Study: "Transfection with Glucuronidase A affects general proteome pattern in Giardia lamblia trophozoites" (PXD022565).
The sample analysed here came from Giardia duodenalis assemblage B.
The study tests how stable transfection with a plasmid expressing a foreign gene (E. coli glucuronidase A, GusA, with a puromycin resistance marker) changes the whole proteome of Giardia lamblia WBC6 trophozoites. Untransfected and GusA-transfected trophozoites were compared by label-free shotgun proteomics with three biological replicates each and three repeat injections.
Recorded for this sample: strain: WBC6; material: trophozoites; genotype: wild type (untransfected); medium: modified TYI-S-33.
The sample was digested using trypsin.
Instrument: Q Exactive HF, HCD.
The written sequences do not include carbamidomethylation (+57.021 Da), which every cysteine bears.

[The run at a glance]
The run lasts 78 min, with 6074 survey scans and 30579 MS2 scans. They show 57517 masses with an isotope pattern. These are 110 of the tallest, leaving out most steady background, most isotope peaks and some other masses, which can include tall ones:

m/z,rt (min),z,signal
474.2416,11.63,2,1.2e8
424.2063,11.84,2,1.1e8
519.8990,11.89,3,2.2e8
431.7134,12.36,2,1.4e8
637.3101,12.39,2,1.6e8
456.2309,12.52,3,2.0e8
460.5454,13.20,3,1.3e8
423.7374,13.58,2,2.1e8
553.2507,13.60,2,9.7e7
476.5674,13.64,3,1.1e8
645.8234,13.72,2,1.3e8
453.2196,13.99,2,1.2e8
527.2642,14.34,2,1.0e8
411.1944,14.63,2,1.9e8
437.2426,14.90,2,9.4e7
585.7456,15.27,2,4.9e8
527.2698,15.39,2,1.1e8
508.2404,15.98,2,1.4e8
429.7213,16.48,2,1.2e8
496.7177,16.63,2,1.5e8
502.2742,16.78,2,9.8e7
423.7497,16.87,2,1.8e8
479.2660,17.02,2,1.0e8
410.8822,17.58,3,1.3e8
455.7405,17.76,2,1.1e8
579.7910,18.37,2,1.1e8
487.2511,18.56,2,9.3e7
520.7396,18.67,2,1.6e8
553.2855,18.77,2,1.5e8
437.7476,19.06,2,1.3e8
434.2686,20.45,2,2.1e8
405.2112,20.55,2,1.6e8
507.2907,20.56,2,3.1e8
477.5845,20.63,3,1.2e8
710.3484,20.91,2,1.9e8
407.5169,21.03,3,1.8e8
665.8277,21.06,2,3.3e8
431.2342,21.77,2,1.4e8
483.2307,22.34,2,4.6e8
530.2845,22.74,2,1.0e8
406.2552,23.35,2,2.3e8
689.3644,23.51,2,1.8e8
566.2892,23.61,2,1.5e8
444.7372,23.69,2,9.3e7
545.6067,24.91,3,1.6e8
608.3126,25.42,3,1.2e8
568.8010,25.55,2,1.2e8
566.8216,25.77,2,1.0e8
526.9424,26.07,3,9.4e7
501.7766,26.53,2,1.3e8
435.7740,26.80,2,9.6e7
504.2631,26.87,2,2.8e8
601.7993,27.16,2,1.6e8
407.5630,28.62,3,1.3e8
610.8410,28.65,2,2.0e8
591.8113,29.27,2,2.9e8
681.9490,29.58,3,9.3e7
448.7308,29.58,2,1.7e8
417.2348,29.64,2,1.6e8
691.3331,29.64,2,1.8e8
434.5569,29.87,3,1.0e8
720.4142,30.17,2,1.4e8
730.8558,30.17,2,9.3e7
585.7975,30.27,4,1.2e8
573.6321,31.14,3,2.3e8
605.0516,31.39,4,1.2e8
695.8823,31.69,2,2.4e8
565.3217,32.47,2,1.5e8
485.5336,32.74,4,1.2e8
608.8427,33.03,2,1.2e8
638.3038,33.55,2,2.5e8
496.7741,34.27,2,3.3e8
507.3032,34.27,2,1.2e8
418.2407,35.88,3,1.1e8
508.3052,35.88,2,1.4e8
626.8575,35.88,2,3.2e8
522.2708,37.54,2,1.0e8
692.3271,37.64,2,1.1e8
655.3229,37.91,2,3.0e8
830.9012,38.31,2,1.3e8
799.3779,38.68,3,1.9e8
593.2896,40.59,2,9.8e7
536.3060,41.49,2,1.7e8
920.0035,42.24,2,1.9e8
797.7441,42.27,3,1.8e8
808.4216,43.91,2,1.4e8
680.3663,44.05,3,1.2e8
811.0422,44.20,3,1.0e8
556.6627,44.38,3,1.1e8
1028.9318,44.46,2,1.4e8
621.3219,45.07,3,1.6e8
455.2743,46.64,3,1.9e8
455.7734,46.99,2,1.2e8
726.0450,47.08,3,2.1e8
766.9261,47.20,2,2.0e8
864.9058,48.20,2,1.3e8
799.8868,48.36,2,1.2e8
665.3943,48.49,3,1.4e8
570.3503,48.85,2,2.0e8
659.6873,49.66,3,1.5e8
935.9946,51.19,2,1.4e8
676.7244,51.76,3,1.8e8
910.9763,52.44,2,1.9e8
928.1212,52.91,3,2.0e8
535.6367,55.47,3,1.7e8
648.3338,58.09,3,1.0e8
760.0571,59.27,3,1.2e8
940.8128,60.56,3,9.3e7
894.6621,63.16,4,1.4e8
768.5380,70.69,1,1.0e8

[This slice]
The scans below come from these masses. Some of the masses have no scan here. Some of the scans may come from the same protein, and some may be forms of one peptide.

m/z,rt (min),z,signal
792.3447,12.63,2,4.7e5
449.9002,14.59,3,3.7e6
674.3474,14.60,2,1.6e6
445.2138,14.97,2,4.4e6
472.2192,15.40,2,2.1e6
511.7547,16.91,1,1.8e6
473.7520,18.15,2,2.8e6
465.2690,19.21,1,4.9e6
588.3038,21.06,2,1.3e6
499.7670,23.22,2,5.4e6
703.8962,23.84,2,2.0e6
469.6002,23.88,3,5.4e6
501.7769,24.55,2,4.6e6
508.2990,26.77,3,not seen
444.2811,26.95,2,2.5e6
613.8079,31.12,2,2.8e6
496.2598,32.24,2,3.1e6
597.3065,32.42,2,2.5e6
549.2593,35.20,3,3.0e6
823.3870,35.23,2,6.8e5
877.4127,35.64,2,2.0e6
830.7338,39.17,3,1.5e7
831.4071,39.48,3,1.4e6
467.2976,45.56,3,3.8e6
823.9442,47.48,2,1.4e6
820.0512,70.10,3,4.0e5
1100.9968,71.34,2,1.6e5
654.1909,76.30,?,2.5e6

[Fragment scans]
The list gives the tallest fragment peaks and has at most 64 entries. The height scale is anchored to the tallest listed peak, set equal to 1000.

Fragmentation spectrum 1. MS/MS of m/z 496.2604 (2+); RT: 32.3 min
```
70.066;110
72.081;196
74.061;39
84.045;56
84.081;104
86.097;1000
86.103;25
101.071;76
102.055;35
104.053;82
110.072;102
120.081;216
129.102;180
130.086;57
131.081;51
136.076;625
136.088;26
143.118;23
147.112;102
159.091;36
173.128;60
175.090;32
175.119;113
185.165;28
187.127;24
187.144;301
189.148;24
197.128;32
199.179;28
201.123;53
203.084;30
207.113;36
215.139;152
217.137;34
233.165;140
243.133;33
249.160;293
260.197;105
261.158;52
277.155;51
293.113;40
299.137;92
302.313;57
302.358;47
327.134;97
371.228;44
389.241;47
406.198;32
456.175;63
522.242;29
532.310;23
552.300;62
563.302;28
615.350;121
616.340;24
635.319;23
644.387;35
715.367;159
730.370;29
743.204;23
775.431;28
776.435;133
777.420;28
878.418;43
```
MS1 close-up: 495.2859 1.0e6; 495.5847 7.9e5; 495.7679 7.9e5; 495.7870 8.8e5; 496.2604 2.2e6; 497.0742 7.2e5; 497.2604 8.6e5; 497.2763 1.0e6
First choice: LYYYELK
Confidence in the match: confident
Source protein: proline--tRNA ligase (QR46_4583, A0A132NN40)
Fragment matches:
ion	m/z
y1	147.112
y2	260.197
y3	389.241
y4	552.300
y5	715.367
y6	878.418
b2	277.155
y1-H2O	129.102
y1-NH3	130.086
y3-H2O	371.228
a2	249.160
int. EL-CO	215.139
int. EL	243.133
int. YE	293.113
int. YY-CO	299.137
int. YY	327.134
int. YEL	406.198
int. YYE	456.175
immonium E-H2O	84.045
immonium K-NH3	84.081
immonium L/I	86.097
immonium E	102.055
immonium Y	136.076

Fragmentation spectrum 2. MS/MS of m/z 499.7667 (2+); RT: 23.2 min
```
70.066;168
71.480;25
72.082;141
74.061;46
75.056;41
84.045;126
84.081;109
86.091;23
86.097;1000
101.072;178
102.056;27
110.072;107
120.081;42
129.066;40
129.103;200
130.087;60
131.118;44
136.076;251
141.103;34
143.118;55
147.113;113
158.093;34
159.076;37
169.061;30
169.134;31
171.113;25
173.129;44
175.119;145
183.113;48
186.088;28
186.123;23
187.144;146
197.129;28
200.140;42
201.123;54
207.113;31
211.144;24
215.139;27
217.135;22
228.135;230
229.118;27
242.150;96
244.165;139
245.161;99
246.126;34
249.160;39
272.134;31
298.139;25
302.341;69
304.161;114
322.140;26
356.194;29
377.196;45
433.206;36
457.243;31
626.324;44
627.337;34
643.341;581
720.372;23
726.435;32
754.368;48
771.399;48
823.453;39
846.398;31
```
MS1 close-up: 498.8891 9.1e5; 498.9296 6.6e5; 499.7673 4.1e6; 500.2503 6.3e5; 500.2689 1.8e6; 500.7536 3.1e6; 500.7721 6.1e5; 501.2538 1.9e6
First choice: GGLQPLEER
Confidence in the match: confident
Source protein: proline--tRNA ligase (QR46_4583, A0A132NN40)
Fragment matches:
ion	m/z
y1	175.119
y2	304.161
y3	433.206
y5	643.341
y6	771.399
b3	228.135
b4	356.194
y1-NH3	158.093
y6-NH3	754.368
y6-H2O²⁺	377.196
a3	200.140
int. GL-CO	143.118
int. GL	171.113
int. PL	211.144
int. LQ	242.150
immonium P	70.066
immonium E-H2O	84.045
immonium L/I	86.097
immonium Q	101.072
immonium E	102.056

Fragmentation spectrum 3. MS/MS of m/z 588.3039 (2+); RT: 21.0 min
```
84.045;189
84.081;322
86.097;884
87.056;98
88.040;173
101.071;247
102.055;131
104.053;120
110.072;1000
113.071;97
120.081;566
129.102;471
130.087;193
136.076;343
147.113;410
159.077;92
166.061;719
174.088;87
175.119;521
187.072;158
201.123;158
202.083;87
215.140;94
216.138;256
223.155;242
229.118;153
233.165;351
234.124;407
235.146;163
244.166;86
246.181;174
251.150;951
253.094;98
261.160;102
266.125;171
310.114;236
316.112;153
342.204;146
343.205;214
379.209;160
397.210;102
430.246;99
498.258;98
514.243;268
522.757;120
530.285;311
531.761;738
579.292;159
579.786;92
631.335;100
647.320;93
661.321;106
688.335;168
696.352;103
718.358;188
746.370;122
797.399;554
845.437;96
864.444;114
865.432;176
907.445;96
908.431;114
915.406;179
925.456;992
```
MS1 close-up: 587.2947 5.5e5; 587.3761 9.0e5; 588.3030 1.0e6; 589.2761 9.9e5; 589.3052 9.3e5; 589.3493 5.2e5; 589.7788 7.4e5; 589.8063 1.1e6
First choice: IHQTCTIFR
Confidence in the match: confident
Source protein: proline--tRNA ligase (QR46_4583, A0A132NN40)
Fragment matches:
ion	m/z
y1	175.119
y5	696.352
y6	797.399
y7	925.456
y8²⁺	531.761
b2	251.150
b3	379.209
y7-H2O	907.445
y7-NH3	908.431
y8-H2O²⁺	522.757
a2	223.155
precursor-NH3²⁺	579.786
int. TI	215.140
int. IF-CO	233.165
int. IF	261.160
int. HQ	266.125
immonium Q-NH3	84.045
immonium L/I	86.097
immonium Q	101.071
immonium H	110.072
immonium F	120.081

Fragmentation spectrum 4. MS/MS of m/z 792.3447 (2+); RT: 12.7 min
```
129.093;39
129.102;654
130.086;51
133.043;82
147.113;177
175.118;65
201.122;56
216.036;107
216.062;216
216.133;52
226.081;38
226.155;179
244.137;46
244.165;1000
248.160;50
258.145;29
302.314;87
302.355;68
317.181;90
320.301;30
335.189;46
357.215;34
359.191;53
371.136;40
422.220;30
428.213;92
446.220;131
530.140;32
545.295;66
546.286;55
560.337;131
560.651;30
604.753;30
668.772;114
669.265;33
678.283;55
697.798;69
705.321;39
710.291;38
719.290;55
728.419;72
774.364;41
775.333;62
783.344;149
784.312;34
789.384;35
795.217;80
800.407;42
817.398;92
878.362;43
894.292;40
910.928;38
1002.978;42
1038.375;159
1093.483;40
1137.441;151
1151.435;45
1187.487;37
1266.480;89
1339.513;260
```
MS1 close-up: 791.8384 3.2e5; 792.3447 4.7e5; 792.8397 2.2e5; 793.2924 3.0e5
First choice: TSKEVCTECEDPK via the M+1 peak
Confidence in the match: confident
Fragment matches:
ion	m/z
y1	147.113
y2	244.165
y3	359.191
y7	878.362
y8	1038.375
y9	1137.441
y10	1266.480
y11²⁺	697.798
b3	317.181
b4	446.220
b5	545.295
b6	705.321
b11	1339.513
y1-H2O	129.102
y1-NH3	130.086
y2-H2O	226.155
b4-H2O	428.213
int. SK	216.133
int. KE	258.145
immonium C(cam)	133.043

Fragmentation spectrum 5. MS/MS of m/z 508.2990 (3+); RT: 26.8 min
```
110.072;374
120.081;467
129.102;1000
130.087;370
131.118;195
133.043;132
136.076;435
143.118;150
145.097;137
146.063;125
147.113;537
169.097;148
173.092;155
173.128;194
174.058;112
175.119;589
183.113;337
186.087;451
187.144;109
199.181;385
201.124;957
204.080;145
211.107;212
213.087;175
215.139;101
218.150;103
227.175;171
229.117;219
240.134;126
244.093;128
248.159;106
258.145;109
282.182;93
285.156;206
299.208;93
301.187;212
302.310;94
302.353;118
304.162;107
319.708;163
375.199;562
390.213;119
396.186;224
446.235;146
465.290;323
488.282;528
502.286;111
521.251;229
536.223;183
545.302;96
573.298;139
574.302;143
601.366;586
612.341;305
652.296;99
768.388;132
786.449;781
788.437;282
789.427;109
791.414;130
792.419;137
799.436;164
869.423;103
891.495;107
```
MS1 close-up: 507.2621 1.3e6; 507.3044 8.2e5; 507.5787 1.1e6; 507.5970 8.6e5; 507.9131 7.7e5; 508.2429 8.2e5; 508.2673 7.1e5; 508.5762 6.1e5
First choice: KGLPDLVNRPGVEK via the M+1 peak
Confidence in the match: tentative
Source protein: Uncharacterized protein (QR46_0918, A0A132NY86), if the peptide is right
Fragment matches:
ion	m/z
y1	147.113
y7	799.436
y11²⁺	612.341
b3	299.208
y1-H2O	129.102
y1-NH3	130.087
y2-H2O	258.145
b2-NH3	169.097
b3-NH3	282.182
b9-H2O²⁺	488.282
precursor-NH3³⁺	502.286

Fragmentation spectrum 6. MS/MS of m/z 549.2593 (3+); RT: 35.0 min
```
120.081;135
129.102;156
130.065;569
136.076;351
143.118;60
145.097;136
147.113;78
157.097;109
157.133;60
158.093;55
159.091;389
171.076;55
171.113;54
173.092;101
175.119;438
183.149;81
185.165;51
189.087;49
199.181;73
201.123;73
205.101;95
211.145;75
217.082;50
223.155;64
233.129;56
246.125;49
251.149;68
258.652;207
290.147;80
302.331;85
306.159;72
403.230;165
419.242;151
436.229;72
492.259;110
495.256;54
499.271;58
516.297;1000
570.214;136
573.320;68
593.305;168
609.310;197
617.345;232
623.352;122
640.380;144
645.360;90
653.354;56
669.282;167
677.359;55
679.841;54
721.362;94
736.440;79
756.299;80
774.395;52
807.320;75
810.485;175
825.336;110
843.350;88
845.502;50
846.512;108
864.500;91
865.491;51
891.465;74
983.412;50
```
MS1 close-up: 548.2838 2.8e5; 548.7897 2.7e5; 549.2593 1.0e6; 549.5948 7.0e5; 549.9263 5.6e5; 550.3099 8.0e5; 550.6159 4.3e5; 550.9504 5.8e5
First choice: TSEHDVSSWTPLMR
Confidence in the match: confident
Fragment matches:
ion	m/z
y1	175.119
y2	306.159
y3	419.242
y4	516.297
y4²⁺	258.652
y5	617.345
b2	189.087
b5	570.214
b6	669.282
b8	843.350
y1-NH3	158.093
y4-NH3	499.271
b2-H2O	171.076
b8-H2O	825.336
immonium W	159.091

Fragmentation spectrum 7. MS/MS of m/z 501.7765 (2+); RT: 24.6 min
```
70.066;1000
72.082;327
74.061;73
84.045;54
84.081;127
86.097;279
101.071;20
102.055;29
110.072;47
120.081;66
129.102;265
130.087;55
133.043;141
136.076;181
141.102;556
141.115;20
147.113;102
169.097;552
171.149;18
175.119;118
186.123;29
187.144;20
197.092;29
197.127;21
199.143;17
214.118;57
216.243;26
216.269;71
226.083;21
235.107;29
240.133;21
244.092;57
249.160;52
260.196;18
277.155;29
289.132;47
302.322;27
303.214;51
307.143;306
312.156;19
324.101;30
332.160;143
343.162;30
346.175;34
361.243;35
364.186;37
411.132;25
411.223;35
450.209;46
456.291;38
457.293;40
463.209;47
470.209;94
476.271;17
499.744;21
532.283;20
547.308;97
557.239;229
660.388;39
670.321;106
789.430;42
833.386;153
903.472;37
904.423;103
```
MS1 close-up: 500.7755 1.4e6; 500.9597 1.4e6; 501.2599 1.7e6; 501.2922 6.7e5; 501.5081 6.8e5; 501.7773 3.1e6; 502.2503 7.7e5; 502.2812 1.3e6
First choice: VNEIADTLK
Confidence in the match: confident
Source protein: proline--tRNA ligase (QR46_4583, A0A132NN40)
Fragment matches:
ion	m/z
y1	147.113
y2	260.196
y3	361.243
y4	476.271
y5	547.308
y6	660.388
y7	789.430
y8	903.472
b2	214.118
b3	343.162
y1-H2O	129.102
y1-NH3	130.087
b2-NH3	197.092
a2	186.123
immonium V	72.082
immonium T	74.061
immonium E-H2O	84.045
immonium K-NH3	84.081
immonium L/I	86.097
immonium E	102.055

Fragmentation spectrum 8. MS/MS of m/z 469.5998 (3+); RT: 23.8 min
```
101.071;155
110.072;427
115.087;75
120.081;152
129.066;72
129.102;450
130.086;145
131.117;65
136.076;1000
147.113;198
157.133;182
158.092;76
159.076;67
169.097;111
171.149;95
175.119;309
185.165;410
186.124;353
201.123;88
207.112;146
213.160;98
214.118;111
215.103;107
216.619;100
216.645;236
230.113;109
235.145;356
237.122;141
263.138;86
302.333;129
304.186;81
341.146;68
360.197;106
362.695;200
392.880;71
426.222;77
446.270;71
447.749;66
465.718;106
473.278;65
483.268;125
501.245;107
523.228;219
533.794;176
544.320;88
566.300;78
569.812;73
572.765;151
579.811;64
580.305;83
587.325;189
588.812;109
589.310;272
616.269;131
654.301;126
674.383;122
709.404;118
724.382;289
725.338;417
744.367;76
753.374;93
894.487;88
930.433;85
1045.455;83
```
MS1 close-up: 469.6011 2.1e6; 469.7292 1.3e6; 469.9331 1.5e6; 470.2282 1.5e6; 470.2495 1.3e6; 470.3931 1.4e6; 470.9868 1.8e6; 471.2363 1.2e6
First choice: VLQTAGIHNLGQR
Confidence in the match: confident
Source protein: proline--tRNA ligase (QR46_4583, A0A132NN40)
Fragment matches:
ion	m/z
y1	175.119
y3	360.197
y4	473.278
y5	587.325
y6	724.382
y6²⁺	362.695
y8	894.487
y8²⁺	447.749
y9²⁺	483.268
y10²⁺	533.794
b2	213.160
y1-NH3	158.092
y11-H2O²⁺	588.812
y11-NH3²⁺	589.310
a2	185.165
int. TAG	230.113
immonium Q	101.071
immonium H	110.072

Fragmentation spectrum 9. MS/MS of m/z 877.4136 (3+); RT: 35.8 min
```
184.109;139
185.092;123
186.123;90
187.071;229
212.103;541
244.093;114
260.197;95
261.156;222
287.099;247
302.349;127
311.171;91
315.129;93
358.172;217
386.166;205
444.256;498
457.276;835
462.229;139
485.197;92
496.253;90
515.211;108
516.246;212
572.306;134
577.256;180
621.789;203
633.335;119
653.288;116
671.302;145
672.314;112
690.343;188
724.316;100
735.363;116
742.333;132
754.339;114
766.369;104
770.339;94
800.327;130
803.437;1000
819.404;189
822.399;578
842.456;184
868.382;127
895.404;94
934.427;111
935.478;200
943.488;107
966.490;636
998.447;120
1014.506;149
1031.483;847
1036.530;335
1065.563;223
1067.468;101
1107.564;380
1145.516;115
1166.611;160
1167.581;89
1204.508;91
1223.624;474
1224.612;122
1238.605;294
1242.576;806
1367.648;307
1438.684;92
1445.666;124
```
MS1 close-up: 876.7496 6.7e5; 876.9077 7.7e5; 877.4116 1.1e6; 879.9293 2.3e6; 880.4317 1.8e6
First choice: GDAGEQLAANASVTTPNPDADNCVLK via the M+2 peak
Confidence in the match: fairly confident
Fragment matches:
ion	m/z
y2	260.197
y5	633.335
y7	819.404
y8	934.427
y9	1031.483
y9²⁺	516.246
y10	1145.516
y11	1242.576
y11²⁺	621.789
y12²⁺	672.314
b3	244.093
b7	671.302
b8	742.333
b11	998.447
b7-H2O	653.288
b8-H2O	724.316
b12-H2O	1067.468
int. GEQ	315.129
int. AGEQ	386.166

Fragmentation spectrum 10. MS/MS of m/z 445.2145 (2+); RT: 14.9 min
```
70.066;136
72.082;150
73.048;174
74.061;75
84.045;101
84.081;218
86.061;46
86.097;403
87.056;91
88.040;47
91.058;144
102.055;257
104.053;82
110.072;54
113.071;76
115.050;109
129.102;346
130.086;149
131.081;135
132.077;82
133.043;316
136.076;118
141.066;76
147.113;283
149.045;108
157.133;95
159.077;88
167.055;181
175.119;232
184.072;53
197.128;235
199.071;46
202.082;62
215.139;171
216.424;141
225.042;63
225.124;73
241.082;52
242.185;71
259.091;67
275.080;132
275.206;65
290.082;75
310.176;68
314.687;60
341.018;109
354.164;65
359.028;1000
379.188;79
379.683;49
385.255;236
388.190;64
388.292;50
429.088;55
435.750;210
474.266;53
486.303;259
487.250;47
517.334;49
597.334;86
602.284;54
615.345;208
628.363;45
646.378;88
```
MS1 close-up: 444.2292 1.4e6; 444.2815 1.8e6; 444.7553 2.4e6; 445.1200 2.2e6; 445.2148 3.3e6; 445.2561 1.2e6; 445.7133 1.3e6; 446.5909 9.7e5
First choice: GGCETPLR
Confidence in the match: confident
Source protein: Ornithine cyclodeaminase (QR46_3764, A0A132NQ64)
Fragment matches:
ion	m/z
y1	175.119
y3	385.255
y4	486.303
y5	615.345
y6²⁺	388.190
b2	115.050
b3	275.080
y5-H2O	597.334
y6-H2O²⁺	379.188
a2	87.056
immonium P	70.066
immonium T	74.061
immonium E-H2O	84.045
immonium L/I	86.097
immonium E	102.055
immonium C(cam)	133.043

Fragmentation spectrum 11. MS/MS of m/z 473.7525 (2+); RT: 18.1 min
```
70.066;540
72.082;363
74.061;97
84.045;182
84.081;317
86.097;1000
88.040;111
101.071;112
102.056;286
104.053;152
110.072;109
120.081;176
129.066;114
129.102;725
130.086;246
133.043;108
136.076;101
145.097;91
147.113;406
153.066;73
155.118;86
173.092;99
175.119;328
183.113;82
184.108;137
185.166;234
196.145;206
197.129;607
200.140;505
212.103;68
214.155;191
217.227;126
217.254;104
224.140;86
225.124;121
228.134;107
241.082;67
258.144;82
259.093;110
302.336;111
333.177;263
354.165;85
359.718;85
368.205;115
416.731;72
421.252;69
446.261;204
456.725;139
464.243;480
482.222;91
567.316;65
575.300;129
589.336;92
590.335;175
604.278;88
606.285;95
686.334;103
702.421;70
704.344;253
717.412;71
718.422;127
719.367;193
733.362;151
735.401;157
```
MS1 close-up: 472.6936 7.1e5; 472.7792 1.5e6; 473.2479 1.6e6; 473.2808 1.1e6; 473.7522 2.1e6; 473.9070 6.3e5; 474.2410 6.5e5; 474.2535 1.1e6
First choice: QIEELGEK via the M+1 peak
Confidence in the match: fairly confident
Fragment matches:
ion	m/z
y1	147.113
y3	333.177
y4	446.261
y5	575.300
y6	704.344
y1-H2O	129.102
y1-NH3	130.086
y2-H2O	258.144
y6-H2O	686.334
b2-H2O	224.140
b2-NH3	225.124
b3-NH3	354.165
b4-H2O	482.222
a1	101.071
a2	214.155
precursor-H2O²⁺	464.243
immonium E-H2O	84.045
immonium K-NH3	84.081
immonium L/I	86.097
immonium E	102.056

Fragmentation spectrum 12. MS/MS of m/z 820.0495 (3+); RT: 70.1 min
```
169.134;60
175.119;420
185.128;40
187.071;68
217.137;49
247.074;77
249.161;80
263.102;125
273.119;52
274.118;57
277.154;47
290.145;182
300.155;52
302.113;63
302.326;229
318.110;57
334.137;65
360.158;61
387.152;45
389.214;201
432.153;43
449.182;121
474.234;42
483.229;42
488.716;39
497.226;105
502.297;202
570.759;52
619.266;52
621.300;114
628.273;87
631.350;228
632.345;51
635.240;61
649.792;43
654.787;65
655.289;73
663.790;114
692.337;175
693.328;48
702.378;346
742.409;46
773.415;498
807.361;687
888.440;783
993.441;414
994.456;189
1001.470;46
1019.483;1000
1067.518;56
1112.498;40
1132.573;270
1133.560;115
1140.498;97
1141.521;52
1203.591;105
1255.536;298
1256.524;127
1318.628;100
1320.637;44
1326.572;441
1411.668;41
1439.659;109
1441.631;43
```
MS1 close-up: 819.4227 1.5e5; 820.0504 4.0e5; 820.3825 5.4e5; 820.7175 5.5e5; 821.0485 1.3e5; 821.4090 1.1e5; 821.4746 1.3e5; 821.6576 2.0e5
First choice: TRDTFADWFDAIMDAAELVDR
Confidence in the match: confident
Source protein: proline--tRNA ligase (QR46_4583, A0A132NN40)
Fragment matches:
ion	m/z
y1	175.119
y2	290.145
y3	389.214
y4	502.297
y6	702.378
y7	773.415
y8	888.440
y9	1019.483
y10	1132.573
y11	1203.591
y12	1318.628
b4	474.234
b5	621.300
b6	692.337
b7	807.361
b8	993.441
b8²⁺	497.226
b9	1140.498
b9²⁺	570.759
b10	1255.536
b10²⁺	628.273
b11	1326.572
b11²⁺	663.790
b12	1439.659
y2-NH3	273.119
y9-H2O	1001.470
b8-NH3²⁺	488.716
b10-H2O²⁺	619.266
b11-H2O²⁺	654.787
a12	1411.668
int. AI	185.128
int. AD	187.071
int. MD	247.074
int. FD	263.102
int. DW-CO	274.118
int. DAI	300.155
int. DW	302.113
int. MDA	318.110
int. IMD	360.158
int. DAAE	387.152
int. DWF	449.182
b11-H2O²⁺ M+1	655.289

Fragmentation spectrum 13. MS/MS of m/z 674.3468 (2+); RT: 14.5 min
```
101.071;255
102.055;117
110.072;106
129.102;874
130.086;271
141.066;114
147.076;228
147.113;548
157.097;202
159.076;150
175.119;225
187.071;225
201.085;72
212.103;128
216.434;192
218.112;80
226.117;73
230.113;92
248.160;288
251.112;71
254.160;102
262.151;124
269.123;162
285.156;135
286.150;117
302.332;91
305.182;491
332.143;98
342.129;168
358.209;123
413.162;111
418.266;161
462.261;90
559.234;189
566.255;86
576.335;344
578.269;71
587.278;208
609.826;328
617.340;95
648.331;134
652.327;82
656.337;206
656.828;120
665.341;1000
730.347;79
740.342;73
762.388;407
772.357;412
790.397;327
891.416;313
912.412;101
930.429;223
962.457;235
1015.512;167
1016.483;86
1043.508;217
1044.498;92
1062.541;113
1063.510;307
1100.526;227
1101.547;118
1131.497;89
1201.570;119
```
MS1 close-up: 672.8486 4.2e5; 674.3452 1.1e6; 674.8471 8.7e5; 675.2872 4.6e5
First choice: ERVGSAGDGTLGTK
Confidence in the match: confident
Fragment matches:
ion	m/z
y1	147.113
y2	248.160
y3	305.182
y4	418.266
y6	576.335
y12	1062.541
y13²⁺	609.826
b2	286.150
b8	772.357
b10	930.429
b11	1043.508
b12	1100.526
b13	1201.570
y1-H2O	129.102
y1-NH3	130.086
b2-NH3	269.123
b10-H2O	912.412
a1	102.055
a11	1015.512
precursor-H2O²⁺	665.341
int. SA-H2O	141.066
int. VG	157.097
int. SA	159.076

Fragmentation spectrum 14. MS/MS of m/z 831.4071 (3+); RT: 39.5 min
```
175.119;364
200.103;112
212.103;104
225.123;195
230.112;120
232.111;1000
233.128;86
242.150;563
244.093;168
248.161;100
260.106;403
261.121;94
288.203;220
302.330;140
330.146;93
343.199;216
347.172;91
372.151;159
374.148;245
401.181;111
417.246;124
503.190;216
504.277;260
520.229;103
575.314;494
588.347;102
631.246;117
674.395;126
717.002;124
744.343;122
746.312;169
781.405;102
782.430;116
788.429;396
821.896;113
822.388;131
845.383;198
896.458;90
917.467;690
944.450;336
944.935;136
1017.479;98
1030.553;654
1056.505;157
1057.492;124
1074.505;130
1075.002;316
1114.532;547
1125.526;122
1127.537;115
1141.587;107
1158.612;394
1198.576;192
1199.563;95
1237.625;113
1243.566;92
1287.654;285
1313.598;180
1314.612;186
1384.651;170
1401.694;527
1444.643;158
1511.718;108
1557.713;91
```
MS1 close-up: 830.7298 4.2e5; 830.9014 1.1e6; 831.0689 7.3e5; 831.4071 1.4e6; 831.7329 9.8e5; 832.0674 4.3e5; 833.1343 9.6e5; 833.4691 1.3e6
First choice: IQTPYGTTALMDAACNGHTNVVR via the M+2 peak
Confidence in the match: confident
Fragment matches:
ion	m/z
y1	175.119
y5	588.347
y7	782.430
y8	896.458
y9	1056.505
y10	1127.537
y11	1198.576
y12	1313.598
y13	1444.643
y14	1557.713
y18²⁺	944.450
y20²⁺	1074.505
b2	242.150
b3	343.199
b2-NH3	225.123
y20²⁺ M+1	1075.002
y12 M+1	1314.612

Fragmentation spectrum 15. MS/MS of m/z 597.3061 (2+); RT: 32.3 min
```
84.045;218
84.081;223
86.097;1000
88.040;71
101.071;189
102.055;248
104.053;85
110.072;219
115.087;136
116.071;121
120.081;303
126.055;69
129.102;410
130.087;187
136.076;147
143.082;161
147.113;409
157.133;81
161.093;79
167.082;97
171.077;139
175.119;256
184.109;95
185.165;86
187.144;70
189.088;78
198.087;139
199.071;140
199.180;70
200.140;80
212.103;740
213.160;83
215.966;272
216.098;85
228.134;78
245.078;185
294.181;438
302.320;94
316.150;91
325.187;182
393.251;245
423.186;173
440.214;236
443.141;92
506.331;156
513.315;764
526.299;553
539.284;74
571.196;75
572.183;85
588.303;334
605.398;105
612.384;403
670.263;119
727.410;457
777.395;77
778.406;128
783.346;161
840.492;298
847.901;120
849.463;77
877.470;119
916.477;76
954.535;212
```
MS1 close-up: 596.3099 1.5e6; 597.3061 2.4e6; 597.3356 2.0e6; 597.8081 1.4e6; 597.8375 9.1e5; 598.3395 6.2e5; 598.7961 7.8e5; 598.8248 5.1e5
First choice: QSEDEVIVFK
Confidence in the match: confident
Source protein: Ornithine cyclodeaminase (QR46_3764, A0A132NQ64)
Fragment matches:
ion	m/z
y1	147.113
y2	294.181
y3	393.251
y4	506.331
y5	605.398
y7	849.463
b2	216.098
y1-H2O	129.102
y1-NH3	130.087
b2-H2O	198.087
b2-NH3	199.071
b4-NH3	443.141
b5-H2O	571.196
b5-NH3	572.183
b6-H2O	670.263
b7-H2O	783.346
a1	101.071
precursor-H2O²⁺	588.303
immonium E-H2O	84.045
immonium K-NH3	84.081
immonium L/I	86.097
immonium D	88.040
immonium E	102.055
immonium F	120.081
Looks chimeric with: AAPNLDVPLQR (2+, m/z 597.34): b2 143.082, y1 175.119, y4 513.315, y5 612.384, y6 727.410, b8 778.406, y7 840.492, y8 954.535

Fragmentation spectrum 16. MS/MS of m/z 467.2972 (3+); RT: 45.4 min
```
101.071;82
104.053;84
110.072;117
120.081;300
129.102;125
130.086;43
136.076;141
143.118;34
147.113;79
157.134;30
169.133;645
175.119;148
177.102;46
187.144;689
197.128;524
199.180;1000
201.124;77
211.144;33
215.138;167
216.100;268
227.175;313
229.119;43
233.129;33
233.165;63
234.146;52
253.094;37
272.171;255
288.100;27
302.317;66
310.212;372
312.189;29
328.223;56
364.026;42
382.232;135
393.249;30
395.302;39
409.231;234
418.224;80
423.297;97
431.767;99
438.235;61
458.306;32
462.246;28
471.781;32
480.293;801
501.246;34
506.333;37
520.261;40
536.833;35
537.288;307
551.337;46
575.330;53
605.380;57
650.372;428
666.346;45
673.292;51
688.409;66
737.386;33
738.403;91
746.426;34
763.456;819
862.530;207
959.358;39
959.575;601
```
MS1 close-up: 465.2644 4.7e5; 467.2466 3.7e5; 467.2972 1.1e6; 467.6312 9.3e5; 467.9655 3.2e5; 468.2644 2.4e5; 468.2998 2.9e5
First choice: IITLPVLLQHPR
Confidence in the match: confident
Fragment matches:
ion	m/z
y1	175.119
y2	272.171
y3	409.231
y4	537.288
y5	650.372
y6	763.456
y6²⁺	382.232
y7	862.530
y7²⁺	431.767
y8	959.575
y8²⁺	480.293
y9²⁺	536.833
b2	227.175
b3	328.223
y4-NH3	520.261
y6-NH3	746.426
y8-NH3²⁺	471.781
b3-H2O	310.212
b4-H2O	423.297
a2	199.180
int. PV-CO	169.133
int. IT-CO	187.144
int. PV	197.128
int. LP	211.144
int. IT	215.138
int. TLP	312.189
int. PVLLQH	688.409
immonium Q	101.071
immonium H	110.072

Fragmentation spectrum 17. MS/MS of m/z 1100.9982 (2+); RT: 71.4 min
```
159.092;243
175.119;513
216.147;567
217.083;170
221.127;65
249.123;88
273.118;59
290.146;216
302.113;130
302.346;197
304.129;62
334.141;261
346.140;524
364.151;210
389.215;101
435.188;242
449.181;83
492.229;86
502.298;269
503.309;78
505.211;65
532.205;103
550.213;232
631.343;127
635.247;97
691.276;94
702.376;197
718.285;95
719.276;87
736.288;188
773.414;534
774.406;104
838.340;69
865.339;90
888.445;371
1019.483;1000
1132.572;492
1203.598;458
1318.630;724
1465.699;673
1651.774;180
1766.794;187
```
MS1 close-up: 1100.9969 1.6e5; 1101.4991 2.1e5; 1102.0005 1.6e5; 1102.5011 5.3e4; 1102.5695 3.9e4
Compared with scan 12, the neutral mass is about 257.14 Da lighter. Shared peaks include that scan's y4, y6, y7, y8, y9, y10, y11 and y12. Moved by the same mass: scan 12's b4 to 217.083 (b2 here), b5 to 364.151 (b3 here), b6 to 435.188 (b4 here), b7 to 550.213 (b5 here), b8 to 736.288 (b6 here).
First choice: DTFADWFDAIMDAAELVDR
Confidence in the match: confident
Source protein: proline--tRNA ligase (QR46_4583, A0A132NN40)
Fragment matches:
ion	m/z
y1	175.119
y2	290.146
y3	389.215
y4	502.298
y5	631.343
y6	702.376
y7	773.414
y8	888.445
y9	1019.483
y10	1132.572
y11	1203.598
y12	1318.630
y13	1465.699
y14	1651.774
y15	1766.794
b2	217.083
b3	364.151
b4	435.188
b5	550.213
b6	736.288
y2-NH3	273.118
b3-H2O	346.140
b5-H2O	532.205
b6-H2O	718.285
b7-H2O	865.339
int. TF-CO	221.127
int. TF	249.123
int. DW	302.113
int. FAD	334.141
int. DWF	449.181
immonium W	159.092

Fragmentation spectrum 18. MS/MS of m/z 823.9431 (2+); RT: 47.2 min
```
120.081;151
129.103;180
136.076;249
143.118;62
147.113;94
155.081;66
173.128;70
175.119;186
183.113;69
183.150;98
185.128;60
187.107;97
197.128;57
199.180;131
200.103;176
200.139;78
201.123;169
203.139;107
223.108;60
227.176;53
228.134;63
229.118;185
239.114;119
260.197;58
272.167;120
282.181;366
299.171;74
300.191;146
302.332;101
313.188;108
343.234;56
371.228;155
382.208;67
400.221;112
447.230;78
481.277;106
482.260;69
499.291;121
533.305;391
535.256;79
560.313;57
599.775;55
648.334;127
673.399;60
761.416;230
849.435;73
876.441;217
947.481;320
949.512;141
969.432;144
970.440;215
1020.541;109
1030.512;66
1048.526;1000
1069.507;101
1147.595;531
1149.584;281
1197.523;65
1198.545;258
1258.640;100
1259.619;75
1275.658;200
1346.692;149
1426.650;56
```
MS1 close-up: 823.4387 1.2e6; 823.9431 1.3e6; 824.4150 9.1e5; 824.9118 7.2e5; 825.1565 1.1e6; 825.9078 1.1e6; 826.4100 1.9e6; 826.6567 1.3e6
First choice: VSLAQVTADLDGTSLR via the M+1 peak
Confidence in the match: confident
Fragment matches:
ion	m/z
y1	175.119
y5	533.305
y6	648.334
y7	761.416
y8	876.441
y9	947.481
y10	1048.526
y11	1147.595
y12	1275.658
y13	1346.692
b2	187.107
b3	300.191
b4	371.228
b5	499.291
y10-H2O	1030.512
b3-H2O	282.181
b5-H2O	481.277
b5-NH3	482.260
a4	343.234
int. SL-CO	173.128
int. SL-H2O	183.113
int. LA	185.128
int. AQ	200.103
int. QV-CO	200.139
int. SL	201.123
int. QV	228.134
int. DL	229.118
int. AQV	299.171
int. LAQ	313.188
int. SLAQ	400.221

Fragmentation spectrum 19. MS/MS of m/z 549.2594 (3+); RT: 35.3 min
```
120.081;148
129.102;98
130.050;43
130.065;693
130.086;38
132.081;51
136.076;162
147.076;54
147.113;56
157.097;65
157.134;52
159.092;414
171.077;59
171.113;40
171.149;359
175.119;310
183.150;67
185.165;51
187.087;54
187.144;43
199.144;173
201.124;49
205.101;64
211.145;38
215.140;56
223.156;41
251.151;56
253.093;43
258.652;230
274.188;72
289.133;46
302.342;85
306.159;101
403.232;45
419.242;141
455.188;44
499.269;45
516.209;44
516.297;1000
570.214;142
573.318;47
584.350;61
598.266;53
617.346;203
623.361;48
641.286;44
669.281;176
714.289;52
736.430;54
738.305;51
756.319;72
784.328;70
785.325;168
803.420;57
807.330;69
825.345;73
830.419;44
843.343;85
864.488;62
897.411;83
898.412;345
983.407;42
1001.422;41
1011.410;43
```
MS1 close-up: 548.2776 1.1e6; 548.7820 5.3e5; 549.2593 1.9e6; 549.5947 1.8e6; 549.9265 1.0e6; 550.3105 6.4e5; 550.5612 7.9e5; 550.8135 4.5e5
The same precursor as scan 6 and at about the same time. The peaks in common include scan 6's b6, b8, y1, y2, y3, y4, y4²⁺ and y5.
First choice: TSEHDVSSWTPLMR
Confidence in the match: confident
Fragment matches:
ion	m/z
y1	175.119
y2	306.159
y3	419.242
y4	516.297
y4²⁺	258.652
y5	617.346
y6	803.420
b4	455.188
b5	570.214
b6	669.281
b7	756.319
b8	843.343
y2-NH3	289.133
y4-NH3	499.269
b2-H2O	171.077
b7-H2O	738.305
b8-H2O	825.345
b9-H2O	1011.410
a6	641.286
int. PL-CO	183.150
int. PL	211.145
int. HD	253.093
immonium W	159.092

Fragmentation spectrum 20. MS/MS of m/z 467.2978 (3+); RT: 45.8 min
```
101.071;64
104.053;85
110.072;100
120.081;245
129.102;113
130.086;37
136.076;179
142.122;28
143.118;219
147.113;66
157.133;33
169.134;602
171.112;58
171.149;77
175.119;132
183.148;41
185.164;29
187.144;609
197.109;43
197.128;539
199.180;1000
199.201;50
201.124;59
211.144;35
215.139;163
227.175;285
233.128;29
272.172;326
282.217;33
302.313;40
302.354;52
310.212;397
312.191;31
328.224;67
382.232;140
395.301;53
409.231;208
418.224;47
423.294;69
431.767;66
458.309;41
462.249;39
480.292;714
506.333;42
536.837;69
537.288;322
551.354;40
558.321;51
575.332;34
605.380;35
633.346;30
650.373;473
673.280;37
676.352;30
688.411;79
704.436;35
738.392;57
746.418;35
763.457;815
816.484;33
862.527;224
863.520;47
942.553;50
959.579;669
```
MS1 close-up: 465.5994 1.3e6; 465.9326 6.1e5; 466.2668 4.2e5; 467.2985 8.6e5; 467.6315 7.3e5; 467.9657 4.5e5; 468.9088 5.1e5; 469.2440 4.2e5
The same precursor as scan 16 and at about the same time. Shared peaks include that scan's y5, y6, y6²⁺, y7, y7²⁺, y8, y8²⁺ and y9²⁺.
First choice: IITLPVLLQHPR
Confidence in the match: confident
Fragment matches:
ion	m/z
y1	175.119
y2	272.172
y3	409.231
y4	537.288
y5	650.373
y6	763.457
y6²⁺	382.232
y7	862.527
y7²⁺	431.767
y8	959.579
y8²⁺	480.292
y9²⁺	536.837
b2	227.175
b3	328.224
y5-NH3	633.346
y8-NH3	942.553
b3-H2O	310.212
b4-H2O	423.294
a2	199.180
int. PV-CO	169.134
int. LP-CO	183.148
int. IT-CO	187.144
int. PV	197.128
int. LP	211.144
int. IT	215.139
int. TLP	312.191
int. PVLLQ	551.354
int. PVLLQH	688.411
immonium Q	101.071
immonium H	110.072

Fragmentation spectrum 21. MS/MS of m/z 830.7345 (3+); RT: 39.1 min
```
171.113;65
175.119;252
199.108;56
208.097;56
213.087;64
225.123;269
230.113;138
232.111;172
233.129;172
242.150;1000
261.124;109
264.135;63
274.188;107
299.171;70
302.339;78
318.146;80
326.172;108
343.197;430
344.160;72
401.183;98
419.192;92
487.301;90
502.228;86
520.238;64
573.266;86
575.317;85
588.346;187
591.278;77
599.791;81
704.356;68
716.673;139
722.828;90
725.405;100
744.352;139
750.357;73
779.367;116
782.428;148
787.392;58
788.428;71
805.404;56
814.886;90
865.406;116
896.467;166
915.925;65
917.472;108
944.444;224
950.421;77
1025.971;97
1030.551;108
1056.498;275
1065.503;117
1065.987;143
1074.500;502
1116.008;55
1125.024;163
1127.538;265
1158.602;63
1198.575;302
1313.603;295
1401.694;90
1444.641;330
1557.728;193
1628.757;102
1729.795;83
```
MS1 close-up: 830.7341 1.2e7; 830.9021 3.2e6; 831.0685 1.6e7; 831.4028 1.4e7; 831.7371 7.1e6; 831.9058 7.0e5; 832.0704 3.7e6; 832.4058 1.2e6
First choice: IQTPYGTTALMDAACNGHTNVVR
Confidence in the match: confident
Fragment matches:
ion	m/z
y1	175.119
y2	274.188
y4	487.301
y5	588.346
y6	725.405
y7	782.428
y8	896.467
y9	1056.498
y10	1127.538
y11	1198.575
y11²⁺	599.791
y12	1313.603
y13	1444.641
y13²⁺	722.828
y14	1557.728
y14²⁺	779.367
y15	1628.757
y15²⁺	814.886
y16²⁺	865.406
y17²⁺	915.925
y18²⁺	944.444
y19²⁺	1025.971
y20²⁺	1074.500
y20³⁺	716.673
y21²⁺	1125.024
y21³⁺	750.357
b2	242.150
b3	343.197
y9-NH3²⁺	520.238
y11-NH3²⁺	591.278
y20-H2O²⁺	1065.503
y20-NH3²⁺	1065.987
b2-NH3	225.123
b3-NH3	326.172
b7-NH3	744.352
int. TP-CO	171.113
int. TP	199.108
int. QT	230.113
int. PY-CO	233.129
int. PY	261.124
int. PYG	318.146
int. TPYG	419.192
Looks chimeric with: CVNEQLENVASEIR (2+, m/z 830.90): y5 575.317, y7 788.428, y8 917.472, y9 1030.551, y12 1401.694

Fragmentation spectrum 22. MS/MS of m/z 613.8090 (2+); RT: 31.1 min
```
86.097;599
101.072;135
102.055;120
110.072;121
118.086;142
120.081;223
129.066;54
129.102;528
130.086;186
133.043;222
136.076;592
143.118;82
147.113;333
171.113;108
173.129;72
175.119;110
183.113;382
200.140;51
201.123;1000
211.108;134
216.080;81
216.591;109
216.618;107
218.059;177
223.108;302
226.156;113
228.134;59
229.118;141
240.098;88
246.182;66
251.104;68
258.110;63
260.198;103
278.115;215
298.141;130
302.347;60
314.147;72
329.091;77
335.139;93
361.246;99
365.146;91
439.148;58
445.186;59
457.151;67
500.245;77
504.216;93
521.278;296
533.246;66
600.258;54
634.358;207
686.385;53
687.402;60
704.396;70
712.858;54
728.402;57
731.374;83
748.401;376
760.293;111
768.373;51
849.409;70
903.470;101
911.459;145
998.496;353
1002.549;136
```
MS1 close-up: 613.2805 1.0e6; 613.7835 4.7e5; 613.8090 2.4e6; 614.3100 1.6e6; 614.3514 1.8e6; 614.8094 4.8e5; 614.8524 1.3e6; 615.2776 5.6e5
First choice: EVSYNICTLK
Confidence in the match: confident
Fragment matches:
ion	m/z
y1	147.113
y2	260.198
y3	361.246
y4	521.278
y5	634.358
y6	748.401
y7	911.459
y8	998.496
b2	229.118
y1-H2O	129.102
y1-NH3	130.086
y6-NH3	731.374
b2-H2O	211.108
b3-H2O	298.141
a1	102.055
a2	201.123
int. NI-CO	200.140
int. SY-CO	223.108
int. NI	228.134
int. SY	251.104
int. YN	278.115
int. SYN	365.146
immonium L/I	86.097
immonium C(cam)	133.043
immonium Y	136.076

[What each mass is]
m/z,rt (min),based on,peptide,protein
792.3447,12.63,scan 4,TSKEVCTECEDPK via the M+1 peak,-
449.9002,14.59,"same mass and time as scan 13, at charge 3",ERVGSAGDGTLGTK,-
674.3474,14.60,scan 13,ERVGSAGDGTLGTK,-
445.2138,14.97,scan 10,GGCETPLR,Ornithine cyclodeaminase (A0A132NQ64)
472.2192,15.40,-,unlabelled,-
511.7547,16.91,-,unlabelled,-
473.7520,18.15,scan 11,QIEELGEK via the M+1 peak,-
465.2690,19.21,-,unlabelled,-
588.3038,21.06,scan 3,IHQTCTIFR,proline--tRNA ligase (A0A132NN40)
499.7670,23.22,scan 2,GGLQPLEER,proline--tRNA ligase (A0A132NN40)
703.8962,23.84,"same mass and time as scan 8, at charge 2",VLQTAGIHNLGQR,proline--tRNA ligase (A0A132NN40)
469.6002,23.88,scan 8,VLQTAGIHNLGQR,proline--tRNA ligase (A0A132NN40)
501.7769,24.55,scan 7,VNEIADTLK,proline--tRNA ligase (A0A132NN40)
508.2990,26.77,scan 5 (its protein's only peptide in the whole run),KGLPDLVNRPGVEK via the M+1 peak (uncertain),"Uncharacterized protein (A0A132NY86), if the peptide is right (rests on one peptide)"
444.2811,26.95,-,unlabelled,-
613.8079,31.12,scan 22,EVSYNICTLK,-
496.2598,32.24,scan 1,LYYYELK,proline--tRNA ligase (A0A132NN40)
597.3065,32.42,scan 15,QSEDEVIVFK,Ornithine cyclodeaminase (A0A132NQ64)
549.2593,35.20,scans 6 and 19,TSEHDVSSWTPLMR,-
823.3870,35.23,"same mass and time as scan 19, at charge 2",TSEHDVSSWTPLMR,-
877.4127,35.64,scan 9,GDAGEQLAANASVTTPNPDADNCVLK via the M+2 peak,-
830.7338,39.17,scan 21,IQTPYGTTALMDAACNGHTNVVR,-
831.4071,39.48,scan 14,IQTPYGTTALMDAACNGHTNVVR via the M+2 peak,-
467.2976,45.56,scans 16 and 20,IITLPVLLQHPR,-
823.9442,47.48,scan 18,VSLAQVTADLDGTSLR via the M+1 peak,-
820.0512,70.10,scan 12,TRDTFADWFDAIMDAAELVDR,proline--tRNA ligase (A0A132NN40)
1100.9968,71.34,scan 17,DTFADWFDAIMDAAELVDR,proline--tRNA ligase (A0A132NN40)
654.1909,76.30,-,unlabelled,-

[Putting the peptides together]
- Scans 1, 2, 3, 7, 8, 12 and 17: 7 peptides of proline--tRNA ligase (QR46_4583, A0A132NN40). These scans cover residues 37-57, 125-133, 162-170, 252-264, 342-350 and 371-377 of its 495 residues.
- Scans 10 and 15: 2 peptides of Ornithine cyclodeaminase (QR46_3764, A0A132NQ64). These scans cover residues 36-43 and 292-301 of its 331 residues.